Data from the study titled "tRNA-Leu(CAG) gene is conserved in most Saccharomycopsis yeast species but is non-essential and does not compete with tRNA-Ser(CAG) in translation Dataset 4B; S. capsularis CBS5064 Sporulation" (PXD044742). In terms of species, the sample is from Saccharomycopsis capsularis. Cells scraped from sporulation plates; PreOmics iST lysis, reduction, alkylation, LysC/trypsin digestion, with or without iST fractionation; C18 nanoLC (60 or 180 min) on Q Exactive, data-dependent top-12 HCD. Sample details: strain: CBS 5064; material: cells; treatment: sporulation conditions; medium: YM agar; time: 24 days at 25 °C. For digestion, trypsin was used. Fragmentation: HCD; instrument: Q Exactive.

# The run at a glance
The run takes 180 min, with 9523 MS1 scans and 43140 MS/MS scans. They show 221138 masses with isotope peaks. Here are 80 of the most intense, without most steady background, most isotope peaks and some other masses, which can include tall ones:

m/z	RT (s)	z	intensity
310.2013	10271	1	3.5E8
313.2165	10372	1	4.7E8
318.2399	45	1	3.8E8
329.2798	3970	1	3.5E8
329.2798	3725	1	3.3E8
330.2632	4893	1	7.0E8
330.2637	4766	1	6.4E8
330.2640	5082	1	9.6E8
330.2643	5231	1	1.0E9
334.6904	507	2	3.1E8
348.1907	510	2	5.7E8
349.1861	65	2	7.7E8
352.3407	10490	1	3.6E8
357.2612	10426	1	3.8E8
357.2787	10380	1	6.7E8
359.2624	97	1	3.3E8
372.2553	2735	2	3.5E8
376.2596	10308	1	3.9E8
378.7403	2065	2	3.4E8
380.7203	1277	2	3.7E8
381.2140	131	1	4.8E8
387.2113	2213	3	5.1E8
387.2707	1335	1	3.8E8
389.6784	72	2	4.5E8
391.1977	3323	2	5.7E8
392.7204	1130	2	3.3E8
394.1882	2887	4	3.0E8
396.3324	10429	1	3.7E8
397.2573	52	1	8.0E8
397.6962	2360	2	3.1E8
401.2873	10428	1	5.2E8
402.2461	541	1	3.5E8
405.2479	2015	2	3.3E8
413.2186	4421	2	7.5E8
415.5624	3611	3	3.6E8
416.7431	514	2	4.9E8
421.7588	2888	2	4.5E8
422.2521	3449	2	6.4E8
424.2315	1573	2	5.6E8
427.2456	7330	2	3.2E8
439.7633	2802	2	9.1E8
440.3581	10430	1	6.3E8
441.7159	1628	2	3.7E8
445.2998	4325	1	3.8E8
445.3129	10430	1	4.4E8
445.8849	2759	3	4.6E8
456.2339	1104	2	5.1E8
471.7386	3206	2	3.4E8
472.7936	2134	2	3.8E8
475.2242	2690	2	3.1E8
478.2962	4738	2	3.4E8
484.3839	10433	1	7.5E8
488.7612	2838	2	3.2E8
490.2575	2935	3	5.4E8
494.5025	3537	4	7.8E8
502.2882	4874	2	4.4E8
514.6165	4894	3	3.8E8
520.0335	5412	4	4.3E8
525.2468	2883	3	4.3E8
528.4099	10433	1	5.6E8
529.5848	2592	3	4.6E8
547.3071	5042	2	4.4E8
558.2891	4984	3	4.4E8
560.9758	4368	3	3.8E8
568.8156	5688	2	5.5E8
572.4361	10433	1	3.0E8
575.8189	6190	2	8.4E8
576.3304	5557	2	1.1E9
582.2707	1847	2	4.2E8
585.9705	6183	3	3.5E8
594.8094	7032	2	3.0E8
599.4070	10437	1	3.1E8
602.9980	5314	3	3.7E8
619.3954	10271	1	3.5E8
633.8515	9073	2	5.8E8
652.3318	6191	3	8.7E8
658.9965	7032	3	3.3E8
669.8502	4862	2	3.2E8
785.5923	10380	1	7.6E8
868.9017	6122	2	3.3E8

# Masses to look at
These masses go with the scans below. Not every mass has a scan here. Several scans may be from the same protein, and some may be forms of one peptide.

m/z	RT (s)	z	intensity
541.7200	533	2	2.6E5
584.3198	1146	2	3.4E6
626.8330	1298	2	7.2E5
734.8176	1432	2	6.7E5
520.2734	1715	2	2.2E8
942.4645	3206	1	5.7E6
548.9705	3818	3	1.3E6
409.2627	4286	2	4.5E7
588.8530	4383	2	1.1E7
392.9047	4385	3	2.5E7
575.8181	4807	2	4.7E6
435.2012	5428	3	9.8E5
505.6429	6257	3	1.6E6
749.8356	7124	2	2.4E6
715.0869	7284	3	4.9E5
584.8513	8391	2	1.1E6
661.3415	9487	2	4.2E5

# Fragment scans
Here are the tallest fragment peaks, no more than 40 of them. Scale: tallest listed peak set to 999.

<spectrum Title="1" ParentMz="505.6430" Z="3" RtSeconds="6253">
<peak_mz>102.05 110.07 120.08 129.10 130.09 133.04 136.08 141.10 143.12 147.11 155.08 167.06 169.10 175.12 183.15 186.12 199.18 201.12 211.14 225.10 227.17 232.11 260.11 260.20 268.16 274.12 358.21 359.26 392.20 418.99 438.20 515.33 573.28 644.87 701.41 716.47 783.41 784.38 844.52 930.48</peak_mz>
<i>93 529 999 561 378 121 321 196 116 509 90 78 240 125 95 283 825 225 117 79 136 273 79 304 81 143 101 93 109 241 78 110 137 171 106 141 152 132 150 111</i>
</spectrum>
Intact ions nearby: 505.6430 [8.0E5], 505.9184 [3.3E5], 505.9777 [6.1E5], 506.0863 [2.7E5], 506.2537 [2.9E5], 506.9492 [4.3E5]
Explained peaks: y1 (147.11) | y2 (260.20) | y3 (359.26) | y6 (716.47) | y8 (844.52) | y9++ (515.33) | y11++ (644.87) | y12++ (701.41) | b2 (227.17) | y1-H2O (129.10) | y1-NH3 (130.09) | a2 (199.18) | internal-AP-CO (141.10) | internal-AP (169.10) | internal-PL-CO (183.15) | internal-PL (211.14) | internal-C(cam)V-CO (232.11) | internal-C(cam)V (260.11) | internal-IC(cam) (274.12) | internal-PLF (358.21) | immonium F (120.08) | immonium C(cam) (133.04)
Peptide candidates:
- IIC(cam)VK(cam)GAPLFVLK (75%)
Source protein: Plasma membrane ATPase (DASC09_048750, A0AAV5QTI6, Saccharomycopsis crataegensis), if the peptide is right

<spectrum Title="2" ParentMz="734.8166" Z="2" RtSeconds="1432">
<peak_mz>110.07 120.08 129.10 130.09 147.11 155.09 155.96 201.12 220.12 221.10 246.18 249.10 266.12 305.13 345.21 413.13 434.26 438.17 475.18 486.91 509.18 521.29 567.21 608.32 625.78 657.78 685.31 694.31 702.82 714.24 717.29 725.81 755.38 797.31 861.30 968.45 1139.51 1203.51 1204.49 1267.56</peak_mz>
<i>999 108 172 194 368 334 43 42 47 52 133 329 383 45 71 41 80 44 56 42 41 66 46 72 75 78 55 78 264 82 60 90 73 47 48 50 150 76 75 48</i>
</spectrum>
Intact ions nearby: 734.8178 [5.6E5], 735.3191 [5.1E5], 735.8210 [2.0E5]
Explained peaks: nothing assigned
Peptide candidates: none found

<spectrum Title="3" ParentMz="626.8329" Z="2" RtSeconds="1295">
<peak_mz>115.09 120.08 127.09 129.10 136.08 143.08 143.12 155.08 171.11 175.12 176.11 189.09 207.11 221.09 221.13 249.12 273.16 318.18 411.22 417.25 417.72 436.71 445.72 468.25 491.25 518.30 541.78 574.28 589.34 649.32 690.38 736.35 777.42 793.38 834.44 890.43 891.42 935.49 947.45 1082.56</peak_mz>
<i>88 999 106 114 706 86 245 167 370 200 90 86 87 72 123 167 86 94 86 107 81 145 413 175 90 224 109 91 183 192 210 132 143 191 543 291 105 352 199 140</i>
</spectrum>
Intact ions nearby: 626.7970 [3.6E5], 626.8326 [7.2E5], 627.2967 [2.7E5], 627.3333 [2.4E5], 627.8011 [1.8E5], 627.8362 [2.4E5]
Explained peaks: y1 (175.12) | y3 (417.25) | y4 (518.30) | y5 (589.34) | y6 (690.38) | y7 (777.42) | y8 (834.44) | y8++ (417.72) | y9 (935.49) | y9++ (468.25) | y10 (1082.56) | y10++ (541.78) | b2 (171.11) | b3 (318.18) | a2 (143.12) | internal-ST (189.09) | internal-FT-CO (221.13) | internal-FT (249.12) | immonium F (120.08)
Peptide candidates:
- VAFTGSTATGK(cam)R (75%)
Source protein: Aldehyde dehydrogenase 5, mitochondrial (DASC09_036440, A0AAV5QNR9, Saccharomycopsis crataegensis), if the peptide is right

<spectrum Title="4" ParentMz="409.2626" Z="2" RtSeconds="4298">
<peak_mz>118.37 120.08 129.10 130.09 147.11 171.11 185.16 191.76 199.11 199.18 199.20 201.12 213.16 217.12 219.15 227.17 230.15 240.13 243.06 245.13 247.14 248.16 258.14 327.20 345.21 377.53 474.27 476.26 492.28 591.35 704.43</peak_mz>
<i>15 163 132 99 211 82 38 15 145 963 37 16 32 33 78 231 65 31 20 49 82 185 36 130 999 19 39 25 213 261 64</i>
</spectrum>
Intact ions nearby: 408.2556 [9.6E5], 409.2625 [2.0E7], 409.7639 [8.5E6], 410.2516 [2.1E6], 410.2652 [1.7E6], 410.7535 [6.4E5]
Explained peaks: y1 (147.11) | y2 (248.16) | y3 (345.21) | y4 (492.28) | y5 (591.35) | y6 (704.43) | b2 (227.17) | y1-H2O (129.10) | y1-NH3 (130.09) | y2-H2O (230.15) | y3-H2O (327.20) | y4-H2O (474.27) | a2 (199.18) | internal-PT-CO (171.11) | internal-IV-CO (185.16) | internal-PT (199.11) | internal-IV (213.16) | internal-VF-CO (219.15) | internal-FP (245.13) | internal-VF (247.14) | immonium F (120.08)
Peptide candidates:
- LIVFPTK (99%)
Source protein: 60S ribosomal protein L13 (DASC09_007020, A0AAV5QFH7, Saccharomycopsis crataegensis)

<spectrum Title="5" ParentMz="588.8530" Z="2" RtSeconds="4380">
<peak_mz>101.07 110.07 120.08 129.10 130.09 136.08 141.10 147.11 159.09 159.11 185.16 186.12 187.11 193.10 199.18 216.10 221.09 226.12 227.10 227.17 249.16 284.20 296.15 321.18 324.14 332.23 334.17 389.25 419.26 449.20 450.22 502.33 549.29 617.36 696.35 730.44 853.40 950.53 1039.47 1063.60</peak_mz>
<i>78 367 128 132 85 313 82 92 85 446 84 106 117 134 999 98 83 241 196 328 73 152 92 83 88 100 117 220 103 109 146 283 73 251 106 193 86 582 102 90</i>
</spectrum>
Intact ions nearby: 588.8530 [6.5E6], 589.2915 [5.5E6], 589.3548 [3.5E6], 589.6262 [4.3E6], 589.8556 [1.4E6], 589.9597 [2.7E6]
Explained peaks: y1 (147.11) | y2 (332.23) | y3 (389.25) | y4 (502.33) | y5 (617.36) | y6 (730.44) | y8 (950.53) | y9 (1063.60) | b2 (227.17) | b3 (284.20) | y1-H2O (129.10) | y1-NH3 (130.09) | a2 (199.18) | internal-GY-CO (193.10) | internal-GY (221.09) | internal-LGY (334.17) | internal-GYID (449.20) | immonium Y (136.08)
Peptide candidates:
- ILGYIDIGK(cam)K (90%)
Source protein: Aldehyde dehydrogenase 5, mitochondrial (DASC09_036440, A0AAV5QNR9, Saccharomycopsis crataegensis)

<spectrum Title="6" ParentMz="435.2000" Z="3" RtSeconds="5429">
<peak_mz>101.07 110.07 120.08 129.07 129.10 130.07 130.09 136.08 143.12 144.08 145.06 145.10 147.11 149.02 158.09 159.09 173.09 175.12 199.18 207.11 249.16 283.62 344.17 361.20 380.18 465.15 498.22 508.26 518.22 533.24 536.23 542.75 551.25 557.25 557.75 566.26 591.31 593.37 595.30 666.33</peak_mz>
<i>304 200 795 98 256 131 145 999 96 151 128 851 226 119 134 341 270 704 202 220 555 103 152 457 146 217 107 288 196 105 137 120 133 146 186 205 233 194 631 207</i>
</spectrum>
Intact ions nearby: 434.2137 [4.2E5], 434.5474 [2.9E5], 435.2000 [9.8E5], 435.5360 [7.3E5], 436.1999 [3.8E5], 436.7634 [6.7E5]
Explained peaks: y1 (175.12) | y2 (361.20) | y3 (508.26) | y4 (595.30) | y5 (666.33) | y10++ (566.26) | b2 (173.09) | y1-NH3 (158.09) | y2-NH3 (344.17) | y10-H2O++ (557.25) | a2 (145.10) | internal-AG-CO (101.07) | internal-AG (129.07) | immonium F (120.08) | immonium W (159.09) | y10-H2O++ iso1 (557.75)
Peptide candidates:
- TAAGEGIASFWR with a potassium ion in place of a proton (+37.956 Da); the site is not settled (90%)
Source protein: ADP/ATP translocase (DASC09_022960, A0AAV5QJW1, Saccharomycopsis crataegensis)

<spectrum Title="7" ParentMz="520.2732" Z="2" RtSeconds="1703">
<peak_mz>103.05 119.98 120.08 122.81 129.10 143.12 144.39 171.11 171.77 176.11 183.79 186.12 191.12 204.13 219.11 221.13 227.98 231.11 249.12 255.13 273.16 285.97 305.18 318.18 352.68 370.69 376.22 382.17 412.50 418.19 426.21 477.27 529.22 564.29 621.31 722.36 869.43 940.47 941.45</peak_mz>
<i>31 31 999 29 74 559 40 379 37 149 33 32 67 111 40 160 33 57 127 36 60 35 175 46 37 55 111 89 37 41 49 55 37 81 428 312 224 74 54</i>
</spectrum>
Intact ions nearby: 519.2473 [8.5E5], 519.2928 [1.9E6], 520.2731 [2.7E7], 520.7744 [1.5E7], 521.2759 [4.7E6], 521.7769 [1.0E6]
Explained peaks: y2 (204.13) | y3 (305.18) | y4 (376.22) | y5 (477.27) | y6 (564.29) | y7 (621.31) | y8 (722.36) | y9 (869.43) | y10 (940.47) | b2 (171.11) | b3 (318.18) | y1-H2O (129.10) | y2-H2O (186.12) | y8-H2O++ (352.68) | y9-H2O++ (426.21) | a2 (143.12) | internal-AF-CO (191.12) | internal-AF (219.11) | internal-FT-CO (221.13) | internal-FT-H2O (231.11) | internal-FT (249.12) | immonium F (120.08)
Peptide candidates:
- VAFTGSTATGK (99%)
Source protein: Aldehyde dehydrogenase 5, mitochondrial (DASC09_036440, A0AAV5QNR9, Saccharomycopsis crataegensis)

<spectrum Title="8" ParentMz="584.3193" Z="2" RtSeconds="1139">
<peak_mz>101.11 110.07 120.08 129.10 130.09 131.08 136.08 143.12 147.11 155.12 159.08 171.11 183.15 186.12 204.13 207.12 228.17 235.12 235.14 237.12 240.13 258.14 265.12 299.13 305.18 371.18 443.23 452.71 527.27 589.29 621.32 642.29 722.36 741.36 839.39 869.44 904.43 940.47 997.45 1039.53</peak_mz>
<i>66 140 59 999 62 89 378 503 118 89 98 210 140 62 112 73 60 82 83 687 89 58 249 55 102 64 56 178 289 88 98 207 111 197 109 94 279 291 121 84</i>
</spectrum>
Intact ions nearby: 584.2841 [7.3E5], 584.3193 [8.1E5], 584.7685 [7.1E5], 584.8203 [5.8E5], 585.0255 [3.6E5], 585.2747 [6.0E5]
Relative to scan 7, this peptide measures about 128.09 Da heavier. The peaks in common include that scan's y2, y3, y7, y8, y9 and y10.
Explained peaks: y1 (147.11) | y2 (204.13) | y3 (305.18) | y7 (621.32) | y8 (722.36) | y9 (869.44) | y10 (940.47) | y11 (1039.53) | b2 (228.17) | y1-H2O (129.10) | y1-NH3 (130.09) | y2-H2O (186.12) | a1 (101.11) | immonium F (120.08)
Peptide candidates:
- KVAFTGSTATGK (99%)
Source protein: Aldehyde dehydrogenase 5, mitochondrial (DASC09_036440, A0AAV5QNR9, Saccharomycopsis crataegensis)

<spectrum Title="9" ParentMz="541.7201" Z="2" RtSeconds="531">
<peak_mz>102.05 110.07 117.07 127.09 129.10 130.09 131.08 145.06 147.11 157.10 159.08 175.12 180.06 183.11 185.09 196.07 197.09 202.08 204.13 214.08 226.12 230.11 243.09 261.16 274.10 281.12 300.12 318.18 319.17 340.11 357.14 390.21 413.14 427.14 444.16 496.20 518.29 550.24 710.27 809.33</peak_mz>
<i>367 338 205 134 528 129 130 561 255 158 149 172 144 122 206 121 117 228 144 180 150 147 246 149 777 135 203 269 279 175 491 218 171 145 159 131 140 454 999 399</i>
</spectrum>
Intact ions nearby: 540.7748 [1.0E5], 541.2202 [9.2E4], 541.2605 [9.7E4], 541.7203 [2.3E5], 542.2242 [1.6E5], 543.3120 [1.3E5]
Explained peaks: y1 (175.12) | y3 (319.17) | y4 (390.21) | y5 (550.24) | y6 (710.27) | y7 (809.33) | b2 (145.06) | b3 (274.10) | a2 (117.07) | immonium E (102.05)
Peptide candidates:
- SGEVC(cam)C(cam)AGSR (99%)
Source protein: Aldehyde dehydrogenase 5, mitochondrial (DASC09_036440, A0AAV5QNR9, Saccharomycopsis crataegensis)

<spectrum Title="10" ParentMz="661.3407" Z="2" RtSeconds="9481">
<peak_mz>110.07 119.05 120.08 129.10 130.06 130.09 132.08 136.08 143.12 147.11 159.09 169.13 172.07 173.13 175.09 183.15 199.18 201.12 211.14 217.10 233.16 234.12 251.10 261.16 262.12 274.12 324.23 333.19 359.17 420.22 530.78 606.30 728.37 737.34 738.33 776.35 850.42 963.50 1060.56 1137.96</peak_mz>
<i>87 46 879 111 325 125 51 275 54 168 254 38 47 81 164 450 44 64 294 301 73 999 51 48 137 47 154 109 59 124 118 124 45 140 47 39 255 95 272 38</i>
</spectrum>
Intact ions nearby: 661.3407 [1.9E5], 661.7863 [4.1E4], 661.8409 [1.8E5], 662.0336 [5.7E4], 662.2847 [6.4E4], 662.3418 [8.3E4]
Explained peaks: y1 (147.11) | y2 (333.19) | y3 (420.22) | y4 (606.30) | y5 (737.34) | y6 (850.42) | y7 (963.50) | y8 (1060.56) | y8++ (530.78) | b2 (262.12) | b3 (359.17) | y1-H2O (129.10) | y1-NH3 (130.09) | a2 (234.12) | internal-PL-CO (183.15) | internal-PL (211.14) | internal-WS (274.12) | internal-PLL (324.23) | internal-PLLMWS (728.37) | immonium F (120.08) | immonium W (159.09)
Peptide candidates:
- NFPLLMWSWK (99%)
Source protein: Aldehyde dehydrogenase 5, mitochondrial (DASC09_036440, A0AAV5QNR9, Saccharomycopsis crataegensis)

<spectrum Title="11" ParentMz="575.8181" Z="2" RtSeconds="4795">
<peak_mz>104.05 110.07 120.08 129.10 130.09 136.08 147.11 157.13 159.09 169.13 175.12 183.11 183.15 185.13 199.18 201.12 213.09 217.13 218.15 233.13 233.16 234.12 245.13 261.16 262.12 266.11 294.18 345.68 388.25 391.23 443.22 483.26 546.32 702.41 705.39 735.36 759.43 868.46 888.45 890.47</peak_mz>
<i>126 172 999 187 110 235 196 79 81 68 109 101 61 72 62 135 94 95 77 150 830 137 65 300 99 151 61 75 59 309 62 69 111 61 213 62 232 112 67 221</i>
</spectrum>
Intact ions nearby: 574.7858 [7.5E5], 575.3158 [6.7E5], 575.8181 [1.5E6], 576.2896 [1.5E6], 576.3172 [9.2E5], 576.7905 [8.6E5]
Explained peaks: y1 (147.11) | y2 (218.15) | y4 (388.25) | y6 (546.32) | y8 (702.41) | y9 (759.43) | y10 (890.47) | b2 (261.16) | y1-H2O (129.10) | y1-NH3 (130.09) | y2-NH3 (201.12) | a2 (233.16) | immonium M (104.05) | immonium F (120.08)
Peptide candidates:
- FLMGGVSAAVAK (99%)
Source protein: ADP/ATP translocase (DASC09_022960, A0AAV5QJW1, Saccharomycopsis crataegensis)

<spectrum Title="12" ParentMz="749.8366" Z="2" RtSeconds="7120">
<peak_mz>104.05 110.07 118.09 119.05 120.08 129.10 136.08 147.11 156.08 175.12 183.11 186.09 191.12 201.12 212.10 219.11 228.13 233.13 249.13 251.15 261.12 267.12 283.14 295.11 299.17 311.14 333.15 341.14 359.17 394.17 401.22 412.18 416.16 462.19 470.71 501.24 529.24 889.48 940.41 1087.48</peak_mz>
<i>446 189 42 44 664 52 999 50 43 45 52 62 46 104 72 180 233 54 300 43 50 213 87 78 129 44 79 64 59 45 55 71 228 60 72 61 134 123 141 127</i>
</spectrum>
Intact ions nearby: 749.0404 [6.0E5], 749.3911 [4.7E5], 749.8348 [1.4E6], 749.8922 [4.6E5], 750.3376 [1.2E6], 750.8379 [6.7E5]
Explained peaks: y1 (118.09) | y2 (249.13) | b3 (416.16) | b4 (529.24) | b8 (940.41) | b8++ (470.71) | b9 (1087.48) | b8-NH3++ (462.19) | a4 (501.24) | internal-NA (186.09) | internal-AF-CO (191.12) | internal-AF (219.11) | internal-HL (251.15) | internal-YM-CO (267.12) | internal-FY-CO (283.14) | internal-YM (295.11) | internal-FY (311.14) | internal-NAF (333.15) | internal-PEN (341.14) | internal-PENA (412.18) | immonium M (104.05) | immonium H (110.07) | immonium F (120.08) | immonium Y (136.08)
Peptide candidates:
- YDHLPENAFYMV (99%)
Source protein: ATP synthase subunit beta (DASC09_041120, A0AAV5QQN3, Saccharomycopsis crataegensis)

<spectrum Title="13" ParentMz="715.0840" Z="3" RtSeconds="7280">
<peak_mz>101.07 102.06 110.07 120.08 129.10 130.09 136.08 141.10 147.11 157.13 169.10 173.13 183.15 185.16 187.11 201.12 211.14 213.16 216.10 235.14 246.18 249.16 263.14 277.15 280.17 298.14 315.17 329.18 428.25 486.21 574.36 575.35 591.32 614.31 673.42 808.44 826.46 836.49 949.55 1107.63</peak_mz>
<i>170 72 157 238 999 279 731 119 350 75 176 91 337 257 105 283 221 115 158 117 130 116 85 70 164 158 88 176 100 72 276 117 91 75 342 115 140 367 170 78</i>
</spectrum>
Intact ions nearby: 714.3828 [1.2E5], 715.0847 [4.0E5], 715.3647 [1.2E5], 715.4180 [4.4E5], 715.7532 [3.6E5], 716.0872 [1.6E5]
Explained peaks: y1 (147.11) | y2 (246.18) | y5 (574.36) | y6 (673.42) | y7 (836.49) | y8 (949.55) | y10 (1107.63) | b2 (213.16) | b8 (826.46) | y1-H2O (129.10) | y1-NH3 (130.09) | b4-NH3++ (211.14) | b8-H2O (808.44) | a2 (185.16) | internal-PA-CO (141.10) | internal-PA (169.10) | internal-LS-CO (173.13) | internal-VS (187.11) | internal-LS (201.12) | internal-SQ (216.10) | internal-YV-CO (235.14) | internal-LY-CO (249.16) | internal-YV (263.14) | internal-LY (277.15) | internal-PAE (298.14) | internal-VSQ (315.17) | internal-SQL (329.18) | internal-VSQL (428.25) | immonium Q (101.07) | immonium E (102.06) | immonium Y (136.08)
Peptide candidates:
- VLKPAESTPLSALYVSQLVK (90%)
Source protein: Aldehyde dehydrogenase 5, mitochondrial (DASC09_036440, A0AAV5QNR9, Saccharomycopsis crataegensis)

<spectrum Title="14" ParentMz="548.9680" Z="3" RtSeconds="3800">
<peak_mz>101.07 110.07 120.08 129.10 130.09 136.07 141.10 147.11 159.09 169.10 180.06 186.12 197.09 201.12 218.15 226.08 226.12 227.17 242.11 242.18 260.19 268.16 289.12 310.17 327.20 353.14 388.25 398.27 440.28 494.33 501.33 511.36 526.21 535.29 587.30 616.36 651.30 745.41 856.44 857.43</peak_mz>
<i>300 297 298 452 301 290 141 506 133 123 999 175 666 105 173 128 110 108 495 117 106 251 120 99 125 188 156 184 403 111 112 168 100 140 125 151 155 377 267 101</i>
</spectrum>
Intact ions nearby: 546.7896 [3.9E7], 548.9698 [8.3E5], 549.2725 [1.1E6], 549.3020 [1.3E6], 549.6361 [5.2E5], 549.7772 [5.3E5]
Explained peaks: y1 (147.11) | y2 (260.19) | y5 (651.30) | b3 (398.27) | b4 (511.36) | y1-H2O (129.10) | y1-NH3 (130.09) | y2-H2O (242.18) | y5-CH4SO (587.30) | b2-NH3 (268.16) | b4-NH3 (494.33) | immonium Q (101.07)
Peptide candidates:
- VK(cam)LLIQNQDEM(ox)LK (40%)
Source protein: ADP/ATP translocase (DASC09_022960, A0AAV5QJW1, Saccharomycopsis crataegensis), if the peptide is right

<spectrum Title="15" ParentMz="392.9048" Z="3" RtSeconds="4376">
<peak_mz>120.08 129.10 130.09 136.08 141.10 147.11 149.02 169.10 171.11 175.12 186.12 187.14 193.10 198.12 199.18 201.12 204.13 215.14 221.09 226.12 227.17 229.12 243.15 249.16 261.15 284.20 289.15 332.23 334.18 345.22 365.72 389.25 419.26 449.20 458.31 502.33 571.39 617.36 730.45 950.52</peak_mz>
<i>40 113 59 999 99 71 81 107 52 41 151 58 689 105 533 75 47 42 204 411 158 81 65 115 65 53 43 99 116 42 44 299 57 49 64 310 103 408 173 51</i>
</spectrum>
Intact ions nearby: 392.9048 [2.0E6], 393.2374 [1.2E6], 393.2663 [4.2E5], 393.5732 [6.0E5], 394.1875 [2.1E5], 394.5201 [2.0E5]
The same neutral mass as scan 5, at another charge and at about the same time. Recurring here: that scan's b3, y1, y2, y3, y4, y5, y6 and y8.
Explained peaks: y1 (147.11) | y2 (332.23) | y3 (389.25) | y4 (502.33) | y5 (617.36) | y6 (730.45) | y6++ (365.72) | y8 (950.52) | b2 (227.17) | b3 (284.20) | y1-H2O (129.10) | y1-NH3 (130.09) | a2 (199.18) | internal-LG (171.11) | internal-GY-CO (193.10) | internal-ID-CO (201.12) | internal-GY (221.09) | internal-ID (229.12) | internal-GK(cam) (243.15) | internal-LGY (334.18) | internal-GYID (449.20) | immonium Y (136.08)
Peptide candidates:
- ILGYIDIGK(cam)K (70%)
Source protein: Aldehyde dehydrogenase 5, mitochondrial (DASC09_036440, A0AAV5QNR9, Saccharomycopsis crataegensis), if the peptide is right

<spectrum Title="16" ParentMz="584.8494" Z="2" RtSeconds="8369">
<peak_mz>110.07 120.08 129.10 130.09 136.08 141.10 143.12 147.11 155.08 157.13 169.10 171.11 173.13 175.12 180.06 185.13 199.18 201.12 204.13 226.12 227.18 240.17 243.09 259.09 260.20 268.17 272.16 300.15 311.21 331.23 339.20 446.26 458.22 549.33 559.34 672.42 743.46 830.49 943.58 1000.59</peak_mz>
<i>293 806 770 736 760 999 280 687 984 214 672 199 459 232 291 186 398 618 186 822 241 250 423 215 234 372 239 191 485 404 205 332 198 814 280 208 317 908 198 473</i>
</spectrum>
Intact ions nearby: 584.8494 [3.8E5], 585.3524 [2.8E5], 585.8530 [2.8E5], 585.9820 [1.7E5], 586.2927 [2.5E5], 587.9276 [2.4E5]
Explained peaks: y1 (147.11) | y2 (260.20) | y3 (331.23) | y4 (446.26) | y5 (559.34) | y6 (672.42) | y7 (743.46) | y8 (830.49) | y9 (943.58) | y10 (1000.59) | y11++ (549.33) | b2 (169.10) | b3 (226.12) | b4 (339.20) | y1-H2O (129.10) | y1-NH3 (130.09) | a2 (141.10) | a4 (311.21) | internal-GL-CO (143.12) | internal-PG (155.08) | internal-AI-CO (157.13) | internal-GL (171.11) | internal-LS-CO (173.13) | internal-AI (185.13) | internal-II-CO (199.18) | internal-LS (201.12) | internal-II (227.18) | internal-PGL (268.17) | internal-LSA (272.16) | internal-IDA (300.15)
Peptide candidates:
- APGLSAIIDALK (99%)
Source protein: Plasma membrane ATPase (DASC09_048750, A0AAV5QTI6, Saccharomycopsis crataegensis)

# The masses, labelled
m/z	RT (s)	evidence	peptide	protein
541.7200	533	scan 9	SGEVC(cam)C(cam)AGSR	Aldehyde dehydrogenase 5, mitochondrial (A0AAV5QNR9)
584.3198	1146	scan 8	KVAFTGSTATGK	Aldehyde dehydrogenase 5, mitochondrial (A0AAV5QNR9)
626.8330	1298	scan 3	VAFTGSTATGK(cam)R (uncertain)	Aldehyde dehydrogenase 5, mitochondrial (A0AAV5QNR9), if the peptide is right
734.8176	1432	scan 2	unknown	-
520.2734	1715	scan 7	VAFTGSTATGK	Aldehyde dehydrogenase 5, mitochondrial (A0AAV5QNR9)
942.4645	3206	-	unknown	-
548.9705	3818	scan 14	VK(cam)LLIQNQDEM(ox)LK (only a guess)	ADP/ATP translocase (A0AAV5QJW1), if the peptide is right
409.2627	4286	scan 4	LIVFPTK	60S ribosomal protein L13 (A0AAV5QFH7)
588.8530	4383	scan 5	ILGYIDIGK(cam)K	Aldehyde dehydrogenase 5, mitochondrial (A0AAV5QNR9)
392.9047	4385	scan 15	ILGYIDIGK(cam)K (uncertain)	Aldehyde dehydrogenase 5, mitochondrial (A0AAV5QNR9), if the peptide is right
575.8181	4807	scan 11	FLMGGVSAAVAK	ADP/ATP translocase (A0AAV5QJW1)
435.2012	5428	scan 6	TAAGEGIASFWR, carrying a potassium ion in place of a proton (+37.956 Da) at an undetermined site	ADP/ATP translocase (A0AAV5QJW1)
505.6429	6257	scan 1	IIC(cam)VK(cam)GAPLFVLK (uncertain)	Plasma membrane ATPase (A0AAV5QTI6), if the peptide is right
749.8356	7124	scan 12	YDHLPENAFYMV	ATP synthase subunit beta (A0AAV5QQN3)
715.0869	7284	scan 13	VLKPAESTPLSALYVSQLVK	Aldehyde dehydrogenase 5, mitochondrial (A0AAV5QNR9)
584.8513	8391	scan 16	APGLSAIIDALK	Plasma membrane ATPase (A0AAV5QTI6)
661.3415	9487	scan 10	NFPLLMWSWK	Aldehyde dehydrogenase 5, mitochondrial (A0AAV5QNR9)

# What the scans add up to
- Scans 5, 7, 8, 9, 10 and 13: 6 peptides of Aldehyde dehydrogenase 5, mitochondrial (DASC09_036440, A0AAV5QNR9, Saccharomycopsis crataegensis). These scans cover residues 234-243, 255-274, 305-316, 363-372 and 418-427 of its 572 residues. Scans 3 and 15 may belong here too.
- Scans 6 and 11: 2 peptides of ADP/ATP translocase (DASC09_022960, A0AAV5QJW1, Saccharomycopsis crataegensis). These scans cover residues 9-20 and 59-70 of its 301 residues. Scan 14 may belong here too.